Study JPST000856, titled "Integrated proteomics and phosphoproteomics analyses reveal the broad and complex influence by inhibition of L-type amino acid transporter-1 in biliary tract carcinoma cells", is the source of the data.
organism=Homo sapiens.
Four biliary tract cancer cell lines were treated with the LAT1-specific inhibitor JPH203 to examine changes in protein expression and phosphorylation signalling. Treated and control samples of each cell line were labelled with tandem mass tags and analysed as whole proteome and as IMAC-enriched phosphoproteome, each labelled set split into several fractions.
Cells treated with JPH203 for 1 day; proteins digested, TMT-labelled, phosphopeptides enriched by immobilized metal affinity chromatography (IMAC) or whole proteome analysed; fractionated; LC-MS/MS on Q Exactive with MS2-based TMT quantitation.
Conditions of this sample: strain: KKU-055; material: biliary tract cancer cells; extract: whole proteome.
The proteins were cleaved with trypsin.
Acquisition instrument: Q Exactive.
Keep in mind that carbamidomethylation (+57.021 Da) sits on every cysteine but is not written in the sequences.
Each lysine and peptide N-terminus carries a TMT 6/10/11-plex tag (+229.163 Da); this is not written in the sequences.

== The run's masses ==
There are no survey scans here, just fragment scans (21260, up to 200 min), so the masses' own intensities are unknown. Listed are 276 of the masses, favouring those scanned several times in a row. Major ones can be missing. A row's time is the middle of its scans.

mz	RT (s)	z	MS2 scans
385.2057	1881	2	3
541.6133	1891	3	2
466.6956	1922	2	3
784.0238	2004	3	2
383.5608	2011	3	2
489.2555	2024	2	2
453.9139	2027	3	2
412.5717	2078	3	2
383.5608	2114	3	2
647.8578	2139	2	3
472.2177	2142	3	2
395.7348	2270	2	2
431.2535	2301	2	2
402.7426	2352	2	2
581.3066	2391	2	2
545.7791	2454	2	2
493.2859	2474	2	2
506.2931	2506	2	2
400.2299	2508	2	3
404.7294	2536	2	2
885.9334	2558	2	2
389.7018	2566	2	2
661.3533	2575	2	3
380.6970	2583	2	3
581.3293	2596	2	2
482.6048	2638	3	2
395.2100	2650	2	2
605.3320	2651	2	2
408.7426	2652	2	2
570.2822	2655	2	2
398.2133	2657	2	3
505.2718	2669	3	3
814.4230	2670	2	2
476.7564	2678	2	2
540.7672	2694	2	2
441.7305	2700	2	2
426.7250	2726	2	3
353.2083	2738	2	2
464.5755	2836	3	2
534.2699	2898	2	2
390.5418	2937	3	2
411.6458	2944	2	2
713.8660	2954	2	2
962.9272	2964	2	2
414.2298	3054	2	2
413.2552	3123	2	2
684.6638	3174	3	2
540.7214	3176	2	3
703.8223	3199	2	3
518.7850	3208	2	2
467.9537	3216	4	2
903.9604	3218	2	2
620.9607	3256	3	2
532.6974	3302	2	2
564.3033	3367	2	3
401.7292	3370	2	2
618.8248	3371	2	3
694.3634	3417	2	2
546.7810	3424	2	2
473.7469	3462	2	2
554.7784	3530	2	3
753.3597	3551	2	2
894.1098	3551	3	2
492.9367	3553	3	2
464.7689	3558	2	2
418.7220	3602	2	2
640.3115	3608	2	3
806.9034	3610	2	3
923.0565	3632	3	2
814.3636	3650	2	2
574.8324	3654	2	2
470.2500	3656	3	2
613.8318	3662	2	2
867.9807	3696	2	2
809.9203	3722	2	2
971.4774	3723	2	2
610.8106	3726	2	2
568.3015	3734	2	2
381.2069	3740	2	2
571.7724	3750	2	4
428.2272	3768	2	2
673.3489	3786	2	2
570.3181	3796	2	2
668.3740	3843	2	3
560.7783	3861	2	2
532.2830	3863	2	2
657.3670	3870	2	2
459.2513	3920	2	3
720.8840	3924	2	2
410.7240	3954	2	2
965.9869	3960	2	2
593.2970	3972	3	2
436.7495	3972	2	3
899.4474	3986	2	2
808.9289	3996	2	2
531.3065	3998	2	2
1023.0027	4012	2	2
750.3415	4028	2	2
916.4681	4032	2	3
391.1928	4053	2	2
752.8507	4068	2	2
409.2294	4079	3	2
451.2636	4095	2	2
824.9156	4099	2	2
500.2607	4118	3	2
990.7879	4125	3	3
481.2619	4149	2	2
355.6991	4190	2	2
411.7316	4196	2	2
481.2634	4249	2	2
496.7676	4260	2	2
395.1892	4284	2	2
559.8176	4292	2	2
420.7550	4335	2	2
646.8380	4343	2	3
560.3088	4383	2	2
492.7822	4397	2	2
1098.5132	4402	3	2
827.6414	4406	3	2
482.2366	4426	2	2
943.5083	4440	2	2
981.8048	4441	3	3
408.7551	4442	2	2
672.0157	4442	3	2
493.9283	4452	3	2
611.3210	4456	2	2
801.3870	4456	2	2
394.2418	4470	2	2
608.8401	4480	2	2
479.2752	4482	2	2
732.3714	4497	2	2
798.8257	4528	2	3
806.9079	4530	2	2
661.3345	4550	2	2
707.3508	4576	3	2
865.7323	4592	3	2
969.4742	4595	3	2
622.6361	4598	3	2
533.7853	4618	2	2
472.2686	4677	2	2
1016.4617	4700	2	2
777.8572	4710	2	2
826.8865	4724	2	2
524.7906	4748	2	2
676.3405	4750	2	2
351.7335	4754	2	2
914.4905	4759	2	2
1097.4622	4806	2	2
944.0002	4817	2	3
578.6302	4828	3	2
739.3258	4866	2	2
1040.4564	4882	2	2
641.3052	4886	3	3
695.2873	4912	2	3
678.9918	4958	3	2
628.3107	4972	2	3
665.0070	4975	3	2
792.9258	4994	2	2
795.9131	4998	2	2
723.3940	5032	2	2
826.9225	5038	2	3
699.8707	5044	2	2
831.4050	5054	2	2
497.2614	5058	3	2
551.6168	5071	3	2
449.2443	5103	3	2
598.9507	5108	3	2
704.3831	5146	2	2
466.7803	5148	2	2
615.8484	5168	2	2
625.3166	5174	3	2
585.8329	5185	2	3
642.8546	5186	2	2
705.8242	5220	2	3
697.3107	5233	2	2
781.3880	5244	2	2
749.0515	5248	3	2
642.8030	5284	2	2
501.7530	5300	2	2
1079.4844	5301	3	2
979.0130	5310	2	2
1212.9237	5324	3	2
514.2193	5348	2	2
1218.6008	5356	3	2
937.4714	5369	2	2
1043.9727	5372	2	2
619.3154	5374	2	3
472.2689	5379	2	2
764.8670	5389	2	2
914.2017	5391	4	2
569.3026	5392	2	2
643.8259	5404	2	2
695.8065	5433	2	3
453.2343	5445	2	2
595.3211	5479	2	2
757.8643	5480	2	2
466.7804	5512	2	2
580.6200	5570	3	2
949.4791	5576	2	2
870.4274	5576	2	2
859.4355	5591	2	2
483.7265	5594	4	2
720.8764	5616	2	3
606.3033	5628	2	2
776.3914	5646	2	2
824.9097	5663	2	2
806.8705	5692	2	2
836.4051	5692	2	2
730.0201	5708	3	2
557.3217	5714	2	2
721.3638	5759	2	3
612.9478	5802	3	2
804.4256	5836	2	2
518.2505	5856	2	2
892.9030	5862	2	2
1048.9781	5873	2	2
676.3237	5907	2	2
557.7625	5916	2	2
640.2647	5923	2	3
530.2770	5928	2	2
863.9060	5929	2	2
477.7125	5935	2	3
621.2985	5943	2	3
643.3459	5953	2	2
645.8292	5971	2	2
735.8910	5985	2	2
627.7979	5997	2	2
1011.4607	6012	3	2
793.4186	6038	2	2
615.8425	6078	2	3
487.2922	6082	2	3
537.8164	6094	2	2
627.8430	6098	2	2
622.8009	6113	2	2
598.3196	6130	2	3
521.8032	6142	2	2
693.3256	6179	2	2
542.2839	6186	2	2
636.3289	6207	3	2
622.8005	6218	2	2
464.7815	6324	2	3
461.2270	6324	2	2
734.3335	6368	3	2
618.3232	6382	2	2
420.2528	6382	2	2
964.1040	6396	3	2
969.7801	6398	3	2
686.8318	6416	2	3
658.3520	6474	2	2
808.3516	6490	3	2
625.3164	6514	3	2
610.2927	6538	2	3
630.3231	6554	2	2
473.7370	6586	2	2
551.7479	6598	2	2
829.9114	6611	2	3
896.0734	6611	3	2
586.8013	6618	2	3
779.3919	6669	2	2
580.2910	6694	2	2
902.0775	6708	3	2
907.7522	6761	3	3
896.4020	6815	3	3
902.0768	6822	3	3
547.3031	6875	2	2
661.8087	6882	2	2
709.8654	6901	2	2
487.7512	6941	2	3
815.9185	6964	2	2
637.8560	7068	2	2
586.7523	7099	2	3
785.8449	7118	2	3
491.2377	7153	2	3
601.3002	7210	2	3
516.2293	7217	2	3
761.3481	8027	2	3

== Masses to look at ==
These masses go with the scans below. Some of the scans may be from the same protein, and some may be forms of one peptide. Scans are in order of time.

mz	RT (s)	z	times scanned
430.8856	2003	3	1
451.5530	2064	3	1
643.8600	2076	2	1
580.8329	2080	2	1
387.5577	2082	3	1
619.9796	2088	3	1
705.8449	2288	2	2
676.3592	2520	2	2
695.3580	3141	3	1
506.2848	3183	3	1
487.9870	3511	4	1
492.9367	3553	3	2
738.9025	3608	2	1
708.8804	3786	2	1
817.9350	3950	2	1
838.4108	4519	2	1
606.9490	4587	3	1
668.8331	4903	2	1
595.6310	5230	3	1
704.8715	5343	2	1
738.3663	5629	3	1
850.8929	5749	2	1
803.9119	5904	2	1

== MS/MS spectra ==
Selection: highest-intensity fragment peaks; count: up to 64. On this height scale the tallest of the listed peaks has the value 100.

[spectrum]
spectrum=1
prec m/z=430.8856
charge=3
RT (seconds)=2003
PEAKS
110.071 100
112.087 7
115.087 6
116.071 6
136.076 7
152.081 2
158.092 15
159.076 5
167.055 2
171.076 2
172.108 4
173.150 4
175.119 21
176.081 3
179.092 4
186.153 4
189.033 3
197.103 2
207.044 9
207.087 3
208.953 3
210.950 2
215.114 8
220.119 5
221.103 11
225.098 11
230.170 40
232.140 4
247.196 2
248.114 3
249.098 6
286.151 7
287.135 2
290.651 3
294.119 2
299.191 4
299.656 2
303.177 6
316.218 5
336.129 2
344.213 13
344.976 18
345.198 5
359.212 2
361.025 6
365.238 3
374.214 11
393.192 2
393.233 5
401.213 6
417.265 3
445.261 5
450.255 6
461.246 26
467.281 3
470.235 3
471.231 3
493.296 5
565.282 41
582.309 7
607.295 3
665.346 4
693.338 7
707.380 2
Ion assignments:
ion	m/z
immonium H	110.07
b3	565.28
intact tag	230.17
y5	461.25
y1	175.12
y1-NH3	158.09
internal HS	225.10
y4	374.21
y2-NH3	215.11
immonium Y	136.08
immonium R-NH3	112.09
y3-NH3	286.15
b4	693.34
b2	450.26
y3	303.18
internal SA	159.08
b1	393.23
y2	232.14
a4	665.35
internal HS-H2O	207.09
y6-H2O^2	290.65
a1	365.24
internal HS-CO	197.10
internal SAAG	287.14
y6^2	299.66
Peptide call: YGDQHSAAGR [firm, 99%]

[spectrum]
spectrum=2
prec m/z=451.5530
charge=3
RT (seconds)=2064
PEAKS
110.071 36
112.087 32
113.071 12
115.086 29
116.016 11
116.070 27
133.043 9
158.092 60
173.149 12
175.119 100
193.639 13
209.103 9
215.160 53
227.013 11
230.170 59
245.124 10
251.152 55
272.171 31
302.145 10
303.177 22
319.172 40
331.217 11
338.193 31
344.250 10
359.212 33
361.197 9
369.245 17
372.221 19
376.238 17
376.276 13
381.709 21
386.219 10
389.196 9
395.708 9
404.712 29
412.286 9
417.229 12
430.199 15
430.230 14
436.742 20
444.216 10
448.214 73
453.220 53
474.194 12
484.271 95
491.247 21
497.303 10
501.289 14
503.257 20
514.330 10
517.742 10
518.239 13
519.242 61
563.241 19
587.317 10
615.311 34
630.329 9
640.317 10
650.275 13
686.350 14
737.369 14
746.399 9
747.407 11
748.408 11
Ion assignments:
ion	m/z
y1	175.12
b2-NH3	484.27
y4	448.21
y1-NH3	158.09
intact tag	230.17
b2^2	251.15
b6^2	453.22
y3	319.17
b3-NH3	615.31
immonium R-NH3	112.09
y5	563.24
y4-H2O	430.20
b4-NH3	686.35
y6	650.28
b1^2	193.64
y2-NH3	245.12
y3-NH3	302.15
b6-H2O^2	444.22
b7^2	517.74
b5^2	395.71
Peptide call: RDMASN(+0.98)EGSR [firm, 99%]

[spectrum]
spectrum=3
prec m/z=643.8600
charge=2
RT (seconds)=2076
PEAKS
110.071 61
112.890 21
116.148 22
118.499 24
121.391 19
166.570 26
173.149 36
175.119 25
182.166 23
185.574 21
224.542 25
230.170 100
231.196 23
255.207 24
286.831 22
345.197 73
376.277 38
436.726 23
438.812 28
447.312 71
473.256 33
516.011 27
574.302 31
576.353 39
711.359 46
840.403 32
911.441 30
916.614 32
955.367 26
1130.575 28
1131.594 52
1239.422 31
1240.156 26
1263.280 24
Ion assignments:
ion	m/z
intact tag	230.17
b1	345.20
y2	447.31
immonium H	110.07
b4	711.36
y3	576.35
y1	376.28
b2	473.26
b5	840.40
b3	574.30
b6	911.44
Peptide call: DQTHEAK [firm, 99%]

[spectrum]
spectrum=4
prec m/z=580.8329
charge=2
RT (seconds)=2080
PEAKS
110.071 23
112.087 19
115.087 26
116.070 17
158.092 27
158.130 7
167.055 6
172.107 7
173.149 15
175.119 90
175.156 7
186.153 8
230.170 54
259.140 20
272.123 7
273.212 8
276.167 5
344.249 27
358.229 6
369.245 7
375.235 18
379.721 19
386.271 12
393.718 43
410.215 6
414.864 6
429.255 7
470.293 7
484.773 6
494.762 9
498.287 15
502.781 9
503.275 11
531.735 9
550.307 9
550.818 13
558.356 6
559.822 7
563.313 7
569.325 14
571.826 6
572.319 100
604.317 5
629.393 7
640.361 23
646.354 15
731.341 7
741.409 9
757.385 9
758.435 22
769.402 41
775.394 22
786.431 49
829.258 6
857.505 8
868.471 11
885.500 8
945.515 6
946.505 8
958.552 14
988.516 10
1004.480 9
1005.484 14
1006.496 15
Ion assignments:
ion	m/z
precursor-NH3^2	572.32
y1	175.12
intact tag	230.17
b5	786.43
b5^2	393.72
b5-NH3	769.40
y1-NH3	158.09
b4-NH3	640.36
y7	775.39
a5	758.44
y2-NH3	259.14
immonium R-NH3	112.09
y3	375.24
b2-NH3	498.29
y6	646.35
b3-NH3	569.33
b1	386.27
b6-NH3	868.47
y7-H2O	757.39
b6	885.50
a6	857.51
internal EAA	272.12
b7-H2O^2	484.77
precursor-H2O^2	571.83
a3	558.36
y2	276.17
Peptide call: REAAEVTR [firm, 99%]

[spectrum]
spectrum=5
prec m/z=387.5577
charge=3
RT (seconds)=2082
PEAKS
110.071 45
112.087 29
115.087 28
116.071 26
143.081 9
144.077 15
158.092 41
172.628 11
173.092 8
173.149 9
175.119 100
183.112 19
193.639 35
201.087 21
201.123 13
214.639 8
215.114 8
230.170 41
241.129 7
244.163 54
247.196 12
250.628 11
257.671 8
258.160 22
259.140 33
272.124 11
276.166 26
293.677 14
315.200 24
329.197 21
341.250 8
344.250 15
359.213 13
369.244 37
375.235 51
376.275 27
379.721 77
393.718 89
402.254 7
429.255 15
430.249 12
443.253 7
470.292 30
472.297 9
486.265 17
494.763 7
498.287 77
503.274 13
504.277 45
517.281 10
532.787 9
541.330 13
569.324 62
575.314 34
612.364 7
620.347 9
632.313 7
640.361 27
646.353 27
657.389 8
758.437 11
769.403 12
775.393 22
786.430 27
Same neutral mass as scan 4, at another charge and at about the same time. Shared peaks include that scan's b5, b5^2, y1, y2, y3, y6 and y7.
Ion assignments:
ion	m/z
y1	175.12
b5^2	393.72
b2-NH3	498.29
b3-NH3	569.32
y3	375.24
y4	504.28
y1-NH3	158.09
intact tag	230.17
b1^2	193.64
y5	575.31
y2-NH3	259.14
immonium R-NH3	112.09
internal AA-CO	115.09
y6	646.35
b4-NH3	640.36
b5	786.43
y2	276.17
b2^2	258.16
y7	775.39
b4^2	329.20
internal EA	201.09
internal VT-H2O	183.11
y4-H2O	486.27
b3^2	293.68
internal VT	201.12
b5-NH3	769.40
internal EAA	272.12
a5	758.44
internal AA	143.08
internal EA-CO	173.09
b4	657.39
b6^2	443.25
Peptide call: REAAEVTR [firm, 99%]

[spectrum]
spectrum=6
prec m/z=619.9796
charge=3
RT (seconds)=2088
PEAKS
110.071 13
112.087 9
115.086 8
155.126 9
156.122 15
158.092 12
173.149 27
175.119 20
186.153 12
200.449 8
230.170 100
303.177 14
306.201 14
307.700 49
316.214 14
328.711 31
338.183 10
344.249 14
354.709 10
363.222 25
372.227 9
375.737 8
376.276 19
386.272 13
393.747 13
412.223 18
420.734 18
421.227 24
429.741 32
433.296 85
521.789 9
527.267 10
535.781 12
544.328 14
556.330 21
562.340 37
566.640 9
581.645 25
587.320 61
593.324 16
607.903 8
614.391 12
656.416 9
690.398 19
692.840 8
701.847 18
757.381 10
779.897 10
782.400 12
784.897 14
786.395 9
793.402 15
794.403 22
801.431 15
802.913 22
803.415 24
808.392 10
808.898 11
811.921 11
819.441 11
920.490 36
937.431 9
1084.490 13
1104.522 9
Ion assignments:
ion	m/z
intact tag	230.17
y2	433.30
precursor-H3PO4^3	587.32
y3	562.34
b5^2	429.74
b3^2	328.71
b4-H2O^2	363.22
b5-NH3^2	421.23
y4	690.40
y1	376.28
b5-H2O^2	420.73
y5-H2O	801.43
y3-H2O	544.33
b1	386.27
b7-H3PO4^2	535.78
y5	819.44
b3	656.42
immonium R-NH3	112.09
b4^2	372.23
b10-H3PO4^2	692.84
Peptide call: RNRSDT(+79.97)EQEGK [tentative, 55%]; else RNRS(+79.97)DTEQEGK [tentative, 40%]
The peaks do not settle the modification site.

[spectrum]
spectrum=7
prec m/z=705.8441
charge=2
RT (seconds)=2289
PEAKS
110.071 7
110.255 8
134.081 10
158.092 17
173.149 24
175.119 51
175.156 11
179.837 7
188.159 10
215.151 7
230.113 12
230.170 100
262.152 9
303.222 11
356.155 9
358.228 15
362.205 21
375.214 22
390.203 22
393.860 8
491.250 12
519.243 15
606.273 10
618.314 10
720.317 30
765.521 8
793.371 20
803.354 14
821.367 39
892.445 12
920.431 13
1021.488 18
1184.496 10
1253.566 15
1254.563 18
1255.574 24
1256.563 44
Ion assignments:
ion	m/z
intact tag	230.17
y1	175.12
b5	821.37
b4	720.32
b1	390.20
a1	362.21
a5	793.37
b7	1021.49
y1-NH3	158.09
b2	519.24
b5-H2O	803.35
b6	920.43
y4	491.25
internal TQ	230.11
y8	892.45
b3	606.27
y2	262.15
Peptide call: CESNTVTQSR [firm, 99%]

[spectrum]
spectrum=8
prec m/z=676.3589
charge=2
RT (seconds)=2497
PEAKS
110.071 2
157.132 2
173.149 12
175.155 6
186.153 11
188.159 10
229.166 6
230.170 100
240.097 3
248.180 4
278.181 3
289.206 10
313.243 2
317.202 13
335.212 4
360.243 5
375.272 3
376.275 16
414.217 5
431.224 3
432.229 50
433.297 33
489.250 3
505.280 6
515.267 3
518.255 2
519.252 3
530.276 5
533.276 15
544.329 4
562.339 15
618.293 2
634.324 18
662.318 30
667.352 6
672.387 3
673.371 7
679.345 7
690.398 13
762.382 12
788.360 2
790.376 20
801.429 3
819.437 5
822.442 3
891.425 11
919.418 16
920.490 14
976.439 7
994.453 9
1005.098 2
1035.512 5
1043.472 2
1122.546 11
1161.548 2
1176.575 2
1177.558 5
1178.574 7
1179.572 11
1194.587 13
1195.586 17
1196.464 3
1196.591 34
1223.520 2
Ion assignments:
ion	m/z
intact tag	230.17
b2	432.23
y2	433.30
b4	662.32
b5	790.38
a4	634.32
y1	376.28
b6	919.42
b3	533.28
y3	562.34
y6	920.49
y4	690.40
b1	317.20
a5	762.38
a6	891.43
a1	289.21
b7	976.44
y4-NH3	673.37
a3	505.28
precursor-H2O^2	667.35
y7	1035.51
y5	819.44
b2-H2O	414.22
y3-H2O	544.33
b3-H2O	515.27
y5-H2O	801.43
y4-H2O	672.39
y7^2	518.26
Peptide call: SDTEQEGK [firm, 99%]

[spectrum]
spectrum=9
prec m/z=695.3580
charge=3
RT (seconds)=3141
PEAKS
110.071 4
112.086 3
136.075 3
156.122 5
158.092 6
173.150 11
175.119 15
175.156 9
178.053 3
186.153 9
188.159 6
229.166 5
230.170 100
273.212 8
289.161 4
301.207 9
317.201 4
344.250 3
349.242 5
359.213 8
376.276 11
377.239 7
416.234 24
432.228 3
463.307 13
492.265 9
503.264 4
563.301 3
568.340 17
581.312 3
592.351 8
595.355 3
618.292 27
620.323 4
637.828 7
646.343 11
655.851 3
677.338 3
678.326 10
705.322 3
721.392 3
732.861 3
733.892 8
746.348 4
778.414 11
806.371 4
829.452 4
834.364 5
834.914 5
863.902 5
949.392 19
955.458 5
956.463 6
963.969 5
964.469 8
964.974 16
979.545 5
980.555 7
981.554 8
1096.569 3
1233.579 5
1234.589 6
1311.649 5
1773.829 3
Ion assignments:
ion	m/z
intact tag	230.17
b4	618.29
b2	416.23
b7	949.39
y6^2	568.34
y2	463.31
y5	778.41
y1	376.28
b1	301.21
y3	592.35
a1	273.21
y9^2	733.89
b6	834.36
y11^2	834.91
b3	503.26
a6	806.37
b5	705.32
y4	721.39
Peptide call: ADSDSEDKGEESK [firm, 99%]

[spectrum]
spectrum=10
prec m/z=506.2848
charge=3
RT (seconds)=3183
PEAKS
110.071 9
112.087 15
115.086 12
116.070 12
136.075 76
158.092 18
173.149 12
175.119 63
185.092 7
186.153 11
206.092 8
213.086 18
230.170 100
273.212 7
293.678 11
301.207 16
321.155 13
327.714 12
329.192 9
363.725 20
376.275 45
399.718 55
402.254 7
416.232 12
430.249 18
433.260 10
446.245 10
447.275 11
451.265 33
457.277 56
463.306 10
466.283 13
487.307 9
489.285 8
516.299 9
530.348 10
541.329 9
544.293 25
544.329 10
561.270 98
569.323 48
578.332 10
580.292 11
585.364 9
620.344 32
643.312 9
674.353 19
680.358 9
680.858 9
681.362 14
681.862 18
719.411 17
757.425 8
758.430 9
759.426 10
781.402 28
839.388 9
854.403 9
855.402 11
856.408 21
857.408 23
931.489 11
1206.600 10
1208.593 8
Ion assignments:
ion	m/z
intact tag	230.17
b5^2	399.72
b3-NH3	569.32
y1	376.28
y3	620.34
b5-NH3	781.40
b2	430.25
y4	719.41
b1	301.21
immonium R-NH3	112.09
b3^2	293.68
y6	931.49
y2-H2O	487.31
a1	273.21
a2	402.25
Peptide call: AERPDVDEK [firm, 99%]

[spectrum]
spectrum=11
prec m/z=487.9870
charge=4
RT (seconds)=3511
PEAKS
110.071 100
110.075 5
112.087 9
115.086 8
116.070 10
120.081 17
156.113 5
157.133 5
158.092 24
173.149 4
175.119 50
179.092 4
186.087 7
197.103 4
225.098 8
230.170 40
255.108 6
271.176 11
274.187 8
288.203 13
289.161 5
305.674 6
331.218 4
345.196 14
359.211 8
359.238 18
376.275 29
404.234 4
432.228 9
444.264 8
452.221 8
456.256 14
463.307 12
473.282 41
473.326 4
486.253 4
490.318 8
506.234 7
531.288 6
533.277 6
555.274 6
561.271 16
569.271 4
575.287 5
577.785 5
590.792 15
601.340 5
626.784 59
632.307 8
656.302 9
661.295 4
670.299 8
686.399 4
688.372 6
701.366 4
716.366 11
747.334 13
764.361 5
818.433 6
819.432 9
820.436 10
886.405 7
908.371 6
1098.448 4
Ion assignments:
ion	m/z
immonium H	110.07
b9^2	626.78
y1	175.12
y4	473.28
intact tag	230.17
y1-NH3	158.09
y3	359.24
immonium F	120.08
b3	561.27
b1	345.20
y4-NH3	456.26
b5	747.33
y2	288.20
y2-NH3	271.18
immonium R-NH3	112.09
b2	432.23
b10^2	670.30
b6^2	452.22
internal SH	225.10
b4	632.31
internal DRFS	506.23
b6-NH3	886.41
internal NA	186.09
y5^2	305.67
a3	533.28
b10-H2O^2	661.30
a2	404.23
b8^2	569.27
internal SH-CO	197.10
Peptide call: DSEADRFSDSHNALR [firm, 99%]

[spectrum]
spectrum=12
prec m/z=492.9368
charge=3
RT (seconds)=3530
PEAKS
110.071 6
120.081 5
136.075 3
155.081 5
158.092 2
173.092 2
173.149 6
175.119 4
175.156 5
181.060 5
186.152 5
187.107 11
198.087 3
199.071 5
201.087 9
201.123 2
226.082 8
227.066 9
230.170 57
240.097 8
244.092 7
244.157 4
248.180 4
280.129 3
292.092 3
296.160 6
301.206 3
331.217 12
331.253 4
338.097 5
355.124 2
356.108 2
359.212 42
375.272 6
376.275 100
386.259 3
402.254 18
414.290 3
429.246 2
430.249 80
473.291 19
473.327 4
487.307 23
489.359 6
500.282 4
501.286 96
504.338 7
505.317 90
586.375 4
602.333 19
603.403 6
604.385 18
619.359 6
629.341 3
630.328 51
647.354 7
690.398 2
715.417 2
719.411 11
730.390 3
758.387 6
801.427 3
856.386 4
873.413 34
Ion assignments:
ion	m/z
y1	376.28
b3	501.29
y2	505.32
b2	430.25
intact tag	230.17
b4	630.33
b1	359.21
b6	873.41
y2-H2O	487.31
a4	602.33
a3	473.29
y3	604.39
a2	402.25
a1	331.22
y4	719.41
internal AE	201.09
internal QD	244.09
b5	758.39
b6-NH3	856.39
y2-H2O^2	244.16
y3-H2O	586.38
a5	730.39
internal AE-CO	173.09
Peptide call: EAAEQDVEK [firm, 99%]

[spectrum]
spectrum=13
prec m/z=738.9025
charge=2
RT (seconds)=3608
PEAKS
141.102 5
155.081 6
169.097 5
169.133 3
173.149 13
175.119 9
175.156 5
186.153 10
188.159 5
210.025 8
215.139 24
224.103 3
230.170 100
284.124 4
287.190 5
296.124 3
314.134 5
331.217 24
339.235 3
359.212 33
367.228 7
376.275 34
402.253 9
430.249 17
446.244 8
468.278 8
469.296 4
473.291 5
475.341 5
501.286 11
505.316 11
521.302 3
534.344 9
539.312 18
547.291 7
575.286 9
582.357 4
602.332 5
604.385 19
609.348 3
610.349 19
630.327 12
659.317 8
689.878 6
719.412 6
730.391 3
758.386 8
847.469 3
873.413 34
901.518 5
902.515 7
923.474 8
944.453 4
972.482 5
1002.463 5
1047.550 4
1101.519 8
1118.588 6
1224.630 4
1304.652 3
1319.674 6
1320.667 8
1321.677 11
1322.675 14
Same neutral mass as scan 12, in a different charge state. Recurring here: that scan's b3, b4, b5, b6, y1, y2, y3 and y4.
Ion assignments:
ion	m/z
intact tag	230.17
y1	376.28
b6	873.41
b1	359.21
a1	331.22
y3	604.39
b2	430.25
b4	630.33
b3	501.29
y2	505.32
a2	402.25
b8	1101.52
b5	758.39
y8	1118.59
y4	719.41
b7	972.48
a4	602.33
a3	473.29
y7	1047.55
y5	847.47
precursor-NH3^2	730.39
Peptide call: EAAEQDVEK [firm, 99%]

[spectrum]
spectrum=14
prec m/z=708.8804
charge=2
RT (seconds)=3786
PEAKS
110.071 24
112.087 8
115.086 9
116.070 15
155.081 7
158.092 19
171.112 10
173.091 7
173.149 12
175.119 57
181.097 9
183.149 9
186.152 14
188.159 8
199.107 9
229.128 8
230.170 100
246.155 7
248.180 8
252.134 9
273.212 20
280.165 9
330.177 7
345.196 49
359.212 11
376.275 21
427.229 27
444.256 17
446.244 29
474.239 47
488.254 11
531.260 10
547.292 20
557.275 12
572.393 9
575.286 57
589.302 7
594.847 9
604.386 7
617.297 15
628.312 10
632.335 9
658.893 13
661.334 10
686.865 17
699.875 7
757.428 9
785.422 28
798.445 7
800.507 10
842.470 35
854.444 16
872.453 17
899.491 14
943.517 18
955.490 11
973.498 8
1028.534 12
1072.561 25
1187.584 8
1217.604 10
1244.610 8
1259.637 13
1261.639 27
Ion assignments:
ion	m/z
intact tag	230.17
y1	175.12
b3	575.29
b1	345.20
b2	474.24
y8	842.47
a2	446.24
b5	785.42
y4-NH3	427.23
y10	1072.56
a3	547.29
y1-NH3	158.09
y9	943.52
y4	444.26
b6	872.45
b6-H2O	854.44
b3-H2O	557.28
b7-H2O	955.49
internal TP-CO	171.11
internal TP-H2O	181.10
a5	757.43
y6	632.34
internal TP	199.11
immonium R-NH3	112.09
y2-NH3	229.13
b7	973.50
internal TA	173.09
y2	246.16
y3-NH3	330.18
precursor-H2O^2	699.88
internal TA-H2O	155.08
Peptide call: DETPLSTPTAR [firm, 99%]

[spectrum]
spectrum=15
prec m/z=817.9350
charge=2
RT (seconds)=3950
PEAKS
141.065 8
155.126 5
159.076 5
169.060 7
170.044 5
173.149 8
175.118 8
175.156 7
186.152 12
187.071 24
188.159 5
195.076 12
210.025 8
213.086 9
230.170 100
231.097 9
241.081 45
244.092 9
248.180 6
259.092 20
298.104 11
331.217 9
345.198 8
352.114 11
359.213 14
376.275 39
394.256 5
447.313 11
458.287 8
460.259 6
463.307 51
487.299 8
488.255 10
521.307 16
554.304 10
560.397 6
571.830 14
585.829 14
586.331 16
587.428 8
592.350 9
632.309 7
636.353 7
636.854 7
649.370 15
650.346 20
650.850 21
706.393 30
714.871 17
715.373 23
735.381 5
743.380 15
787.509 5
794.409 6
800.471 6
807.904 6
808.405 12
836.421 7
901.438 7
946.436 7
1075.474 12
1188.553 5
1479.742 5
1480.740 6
Ion assignments:
ion	m/z
intact tag	230.17
y1	376.28
b1	359.21
b8	1075.47
y2	447.31
b2	488.26
a1	331.22
b4	632.31
b7	946.44
y5-NH3	800.47
a2	460.26
y3	560.40
b9	1188.55
Peptide call: EESGADQELAK [firm, 99%]

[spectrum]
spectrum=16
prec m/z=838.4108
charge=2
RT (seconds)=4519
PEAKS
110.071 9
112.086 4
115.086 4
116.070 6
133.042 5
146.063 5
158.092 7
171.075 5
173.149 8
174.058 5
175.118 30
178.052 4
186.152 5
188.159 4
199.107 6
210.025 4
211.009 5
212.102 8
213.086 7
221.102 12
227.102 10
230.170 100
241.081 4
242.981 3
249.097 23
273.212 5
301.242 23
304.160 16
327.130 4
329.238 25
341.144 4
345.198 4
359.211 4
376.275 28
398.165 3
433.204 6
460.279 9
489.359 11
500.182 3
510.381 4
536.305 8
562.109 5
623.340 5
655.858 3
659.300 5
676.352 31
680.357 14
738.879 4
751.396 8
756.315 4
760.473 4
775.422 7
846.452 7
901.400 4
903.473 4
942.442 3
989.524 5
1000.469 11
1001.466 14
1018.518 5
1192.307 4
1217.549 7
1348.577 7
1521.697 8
Ion assignments:
ion	m/z
intact tag	230.17
b4	676.35
y1	175.12
b1	329.24
a1	301.24
y2	304.16
y9	1000.47
b2	460.28
b5	775.42
b6	846.45
y1-NH3	158.09
y3	433.20
y5	659.30
y8	901.40
y6-NH3	756.32
b7	903.47
immonium R-NH3	112.09
internal NPE	341.14
internal GNPE	398.17
Peptide call: VMTDVAGNPEEER [firm, 99%]

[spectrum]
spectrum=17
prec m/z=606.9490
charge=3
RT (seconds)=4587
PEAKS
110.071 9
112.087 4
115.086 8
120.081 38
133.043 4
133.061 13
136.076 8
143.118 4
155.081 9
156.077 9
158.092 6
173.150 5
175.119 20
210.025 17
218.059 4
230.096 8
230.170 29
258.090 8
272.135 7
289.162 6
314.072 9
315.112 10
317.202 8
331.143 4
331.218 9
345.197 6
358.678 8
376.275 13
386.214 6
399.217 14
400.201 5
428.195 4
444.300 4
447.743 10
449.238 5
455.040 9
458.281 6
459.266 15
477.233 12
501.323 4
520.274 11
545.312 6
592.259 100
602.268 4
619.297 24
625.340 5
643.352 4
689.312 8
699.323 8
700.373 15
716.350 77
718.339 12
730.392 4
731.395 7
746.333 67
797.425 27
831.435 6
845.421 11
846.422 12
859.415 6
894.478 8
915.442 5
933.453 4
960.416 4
Ion assignments:
ion	m/z
b3	592.26
y6	716.35
b5	746.33
intact tag	230.17
y5	619.30
y1	175.12
y4	459.27
a5	718.34
b2	477.23
internal PCG	315.11
internal PG	155.08
b1	317.20
y6^2	358.68
b4	689.31
internal PC	258.09
internal PC-CO	230.10
y6-NH3	699.32
y2-NH3	272.14
b6	859.42
y1-NH3	158.09
y2	289.16
a2	449.24
internal PCGL	428.20
internal CG	218.06
immonium R-NH3	112.09
y8	960.42
immonium C(cam)	133.04
internal CGL	331.14
y5-NH3	602.27
Peptide call: SCDPGLEDPCGLNR [firm, 99%]

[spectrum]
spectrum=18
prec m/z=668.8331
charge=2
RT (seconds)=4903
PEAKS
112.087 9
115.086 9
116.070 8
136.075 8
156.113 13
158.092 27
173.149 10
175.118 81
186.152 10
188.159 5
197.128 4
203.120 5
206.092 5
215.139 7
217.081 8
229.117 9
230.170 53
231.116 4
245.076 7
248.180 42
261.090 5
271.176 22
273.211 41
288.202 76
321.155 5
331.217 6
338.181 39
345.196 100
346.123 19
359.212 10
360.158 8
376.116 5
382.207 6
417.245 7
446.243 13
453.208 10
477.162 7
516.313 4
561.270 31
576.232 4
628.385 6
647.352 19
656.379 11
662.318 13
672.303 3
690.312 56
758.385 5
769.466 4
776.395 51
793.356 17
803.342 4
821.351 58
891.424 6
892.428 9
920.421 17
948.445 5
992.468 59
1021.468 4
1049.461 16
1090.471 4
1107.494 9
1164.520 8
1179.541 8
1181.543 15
Ion assignments:
ion	m/z
b1	345.20
y1	175.12
y2	288.20
y8	992.47
b5	821.35
b4	690.31
intact tag	230.17
y6	776.40
b3	561.27
y1-NH3	158.09
y2-NH3	271.18
internal TDE	346.12
y5	647.35
a5	793.36
b6	920.42
b7	1049.46
a4	662.32
b2	446.24
internal VE	229.12
immonium R-NH3	112.09
a6	892.43
internal TD	217.08
internal EMV	360.16
internal TDEM	477.16
internal DE	245.08
y3	417.25
y7	891.42
internal EM	261.09
internal MV-CO	203.12
internal DEM	376.12
y6-H2O	758.39
a7	1021.47
b5-H2O	803.34
y4	516.31
internal MV	231.12
b4-H2O	672.30
Peptide call: N(+0.98)TDEMVELR [firm, 99%]

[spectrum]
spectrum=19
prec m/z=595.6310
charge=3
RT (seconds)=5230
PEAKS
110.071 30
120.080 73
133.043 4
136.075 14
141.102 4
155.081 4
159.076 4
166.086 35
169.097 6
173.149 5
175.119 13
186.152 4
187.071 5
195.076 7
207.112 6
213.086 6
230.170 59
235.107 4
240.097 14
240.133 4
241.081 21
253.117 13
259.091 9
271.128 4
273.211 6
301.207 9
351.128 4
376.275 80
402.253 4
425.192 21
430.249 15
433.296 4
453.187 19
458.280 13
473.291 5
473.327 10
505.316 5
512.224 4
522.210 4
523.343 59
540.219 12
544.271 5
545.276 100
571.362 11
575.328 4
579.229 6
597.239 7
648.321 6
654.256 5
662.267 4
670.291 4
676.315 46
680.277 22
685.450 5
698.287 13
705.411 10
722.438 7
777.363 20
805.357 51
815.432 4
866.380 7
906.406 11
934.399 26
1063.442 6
Ion assignments:
ion	m/z
b3	545.28
y1	376.28
immonium F	120.08
y2	523.34
intact tag	230.17
b5	805.36
b4	676.32
b6	934.40
internal EE-H2O	241.08
a5	777.36
b2	430.25
a6	906.41
y4-NH3	705.41
b1	301.21
internal EE	259.09
y4	722.44
b7	1063.44
a1	273.21
a4	648.32
a2	402.25
Peptide call: AEDMEEEQAFK [firm, 99%]

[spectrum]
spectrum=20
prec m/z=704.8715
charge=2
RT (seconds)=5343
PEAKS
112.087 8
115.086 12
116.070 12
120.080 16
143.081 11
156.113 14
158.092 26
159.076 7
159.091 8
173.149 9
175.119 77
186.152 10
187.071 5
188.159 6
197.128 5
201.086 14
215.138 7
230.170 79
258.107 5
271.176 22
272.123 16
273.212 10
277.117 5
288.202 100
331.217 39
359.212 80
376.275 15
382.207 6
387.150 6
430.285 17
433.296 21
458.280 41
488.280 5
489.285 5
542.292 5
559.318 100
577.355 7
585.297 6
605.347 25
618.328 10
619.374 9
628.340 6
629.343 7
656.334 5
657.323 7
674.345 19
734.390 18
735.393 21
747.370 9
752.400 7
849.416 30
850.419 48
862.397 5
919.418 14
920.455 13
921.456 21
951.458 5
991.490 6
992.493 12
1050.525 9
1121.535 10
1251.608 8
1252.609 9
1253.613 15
Ion assignments: no assignments
Peptide call: unidentified

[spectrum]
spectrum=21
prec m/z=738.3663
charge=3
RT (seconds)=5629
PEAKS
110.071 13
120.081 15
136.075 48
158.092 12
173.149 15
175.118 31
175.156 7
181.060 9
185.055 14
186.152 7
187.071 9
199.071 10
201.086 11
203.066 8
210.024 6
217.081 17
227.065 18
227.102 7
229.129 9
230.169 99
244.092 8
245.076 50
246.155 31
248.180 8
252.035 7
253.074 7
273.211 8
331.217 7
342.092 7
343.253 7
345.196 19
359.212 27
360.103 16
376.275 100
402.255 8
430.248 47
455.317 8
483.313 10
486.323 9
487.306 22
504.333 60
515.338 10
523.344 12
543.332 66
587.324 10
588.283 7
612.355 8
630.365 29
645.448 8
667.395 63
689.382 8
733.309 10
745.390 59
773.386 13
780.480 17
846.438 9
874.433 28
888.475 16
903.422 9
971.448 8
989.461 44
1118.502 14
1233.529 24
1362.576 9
Ion assignments:
ion	m/z
y1	376.28
intact tag	230.17
b3	543.33
y3	667.40
y2	504.33
b5	745.39
internal DE	245.08
immonium Y	136.08
b2	430.25
b7	989.46
b4	630.37
b6	874.43
b1	359.21
b9	1233.53
y2-NH3	487.31
internal DE-H2O	227.07
internal DE-CO	217.08
y4	780.48
internal DED	360.10
internal SD-H2O	185.06
b8	1118.50
internal EA	201.09
a3	515.34
y2-H2O	486.32
a6	846.44
b10	1362.58
internal SD	203.07
a2	402.26
b7-H2O	971.45
b4-H2O	612.36
internal DED-H2O	342.09
a1	331.22
Peptide call: EAISDEDEDEALYQK [firm, 99%]

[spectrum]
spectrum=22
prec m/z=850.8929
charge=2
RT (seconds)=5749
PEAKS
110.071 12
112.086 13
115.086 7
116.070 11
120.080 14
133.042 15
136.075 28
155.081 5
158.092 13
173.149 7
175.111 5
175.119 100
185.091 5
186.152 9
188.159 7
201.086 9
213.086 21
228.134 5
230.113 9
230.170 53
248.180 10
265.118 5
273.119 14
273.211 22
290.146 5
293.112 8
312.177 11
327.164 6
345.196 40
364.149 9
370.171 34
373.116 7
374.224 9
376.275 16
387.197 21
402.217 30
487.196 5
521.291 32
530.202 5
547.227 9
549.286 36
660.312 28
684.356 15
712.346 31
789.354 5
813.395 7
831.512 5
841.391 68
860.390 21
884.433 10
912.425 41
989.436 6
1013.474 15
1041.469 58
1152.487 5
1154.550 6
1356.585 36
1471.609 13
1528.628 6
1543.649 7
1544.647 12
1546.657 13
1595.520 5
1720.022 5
Ion assignments:
ion	m/z
y1	175.12
b5	841.39
b7	1041.47
intact tag	230.17
b6	912.43
b1	345.20
b3	549.29
y11	1356.59
y3-NH3	370.17
a3	521.29
b4	712.35
b2	402.22
immonium Y	136.08
y5	660.31
y3	387.20
y7	860.39
internal PD	213.09
immonium C(cam)	133.04
a4	684.36
a7	1013.47
immonium F	120.08
y2-NH3	273.12
y1-NH3	158.09
immonium R-NH3	112.09
a6	884.43
a2	374.22
internal EA	201.09
internal YEA	364.15
y4	547.23
internal YE	293.11
a5	813.40
internal CPD	373.12
b8	1154.55
y8	989.44
y4-NH3	530.20
y2	290.15
internal YE-CO	265.12
internal PD-CO	185.09
y6	789.35
y9	1152.49
Peptide call: DGFYEAELCPDR [firm, 99%]

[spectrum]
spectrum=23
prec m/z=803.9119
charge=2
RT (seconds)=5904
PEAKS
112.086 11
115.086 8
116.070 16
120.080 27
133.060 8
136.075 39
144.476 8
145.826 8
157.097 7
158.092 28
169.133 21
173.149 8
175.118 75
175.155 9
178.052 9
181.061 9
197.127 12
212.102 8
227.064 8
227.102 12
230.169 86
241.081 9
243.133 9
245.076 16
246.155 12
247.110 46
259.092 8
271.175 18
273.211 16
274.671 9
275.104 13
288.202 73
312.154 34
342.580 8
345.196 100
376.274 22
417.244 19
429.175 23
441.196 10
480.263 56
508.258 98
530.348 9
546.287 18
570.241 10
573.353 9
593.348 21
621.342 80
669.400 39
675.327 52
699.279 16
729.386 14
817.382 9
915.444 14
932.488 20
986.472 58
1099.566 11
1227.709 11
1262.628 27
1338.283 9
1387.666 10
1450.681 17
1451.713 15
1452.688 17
Ion assignments:
ion	m/z
b1	345.20
b2	508.26
intact tag	230.17
b3	621.34
y1	175.12
y2	288.20
y8	986.47
a2	480.26
y5	675.33
immonium Y	136.08
internal PVD	312.15
y1-NH3	158.09
y10	1262.63
a3	593.35
internal PV-CO	169.13
b6	932.49
y3	417.24
y2-NH3	271.18
y4	546.29
internal DQ(+0.98)	245.08
internal PVDQ(+0.98)EE	699.28
internal PV	197.13
y9	1099.57
immonium R-NH3	112.09
internal PVDQ(+0.98)	441.20
internal PVDQ(+0.98)E	570.24
internal Q(+0.98)E-H2O	241.08
internal EL	243.13
internal Q(+0.98)E	259.09
Peptide call: DYIPVDQ(+0.98)EELR [firm, 99%]

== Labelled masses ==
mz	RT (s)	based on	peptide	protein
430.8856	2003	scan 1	YGDQHSAAGR	FRYL
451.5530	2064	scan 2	RDMASN(+0.98)EGSR	RBM10
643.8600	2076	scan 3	DQTHEAK	THOC5
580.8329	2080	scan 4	REAAEVTR	DYNC1H1
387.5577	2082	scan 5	REAAEVTR	DYNC1H1
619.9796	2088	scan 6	RNRSDT(+79.97)EQEGK (site uncertain)	THOC5
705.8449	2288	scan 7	CESNTVTQSR	FRYL
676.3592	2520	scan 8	SDTEQEGK	THOC5
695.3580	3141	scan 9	ADSDSEDKGEESK	CBX1
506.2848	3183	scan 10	AERPDVDEK	DYNC1H1
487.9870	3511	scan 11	DSEADRFSDSHNALR	NUP210
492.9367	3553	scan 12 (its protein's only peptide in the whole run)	EAAEQDVEK	RPL13 (rests on one peptide)
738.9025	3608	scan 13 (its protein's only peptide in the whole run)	EAAEQDVEK	RPL13 (rests on one peptide)
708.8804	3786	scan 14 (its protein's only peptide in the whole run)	DETPLSTPTAR	DACH1 (rests on one peptide)
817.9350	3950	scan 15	EESGADQELAK	ZNFX1
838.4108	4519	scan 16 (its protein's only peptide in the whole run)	VMTDVAGNPEEER	SMARCD3 (rests on one peptide)
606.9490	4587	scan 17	SCDPGLEDPCGLNR	XPO5
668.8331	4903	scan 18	N(+0.98)TDEMVELR	HNRNPK
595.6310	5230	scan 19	AEDMEEEQAFK	HNRNPK
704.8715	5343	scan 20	not assigned	-
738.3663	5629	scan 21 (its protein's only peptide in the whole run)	EAISDEDEDEALYQK	TANGO6 (rests on one peptide)
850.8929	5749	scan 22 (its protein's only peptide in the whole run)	DGFYEAELCPDR	RELA (rests on one peptide)
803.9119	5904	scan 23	DYIPVDQ(+0.98)EELR	DYNC1H1

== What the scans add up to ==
- Scans 1 and 7: 2 peptides of Protein furry homolog-like (FRYL, O94915). These scans cover residues 372-381 and 2309-2318 of its 3013 residues.
- Scans 3, 6 and 8: 3 peptides of THO complex subunit 5 (THOC5, Q13769). These scans cover residues 25-35 and 114-120 of its 683 residues.
- Scans 4, 5, 10 and 23: 3 peptides of Cytoplasmic dynein 1 heavy chain 1 (DYNC1H1, Q14204). These scans cover residues 2880-2890, 3719-3727 and 3775-3782 of its 4646 residues.
- Scans 18 and 19: 2 peptides of Heterogeneous nuclear ribonucleoprotein K (HNRNPK, P61978). These scans cover residues 24-34 and 38-46 of its 463 residues.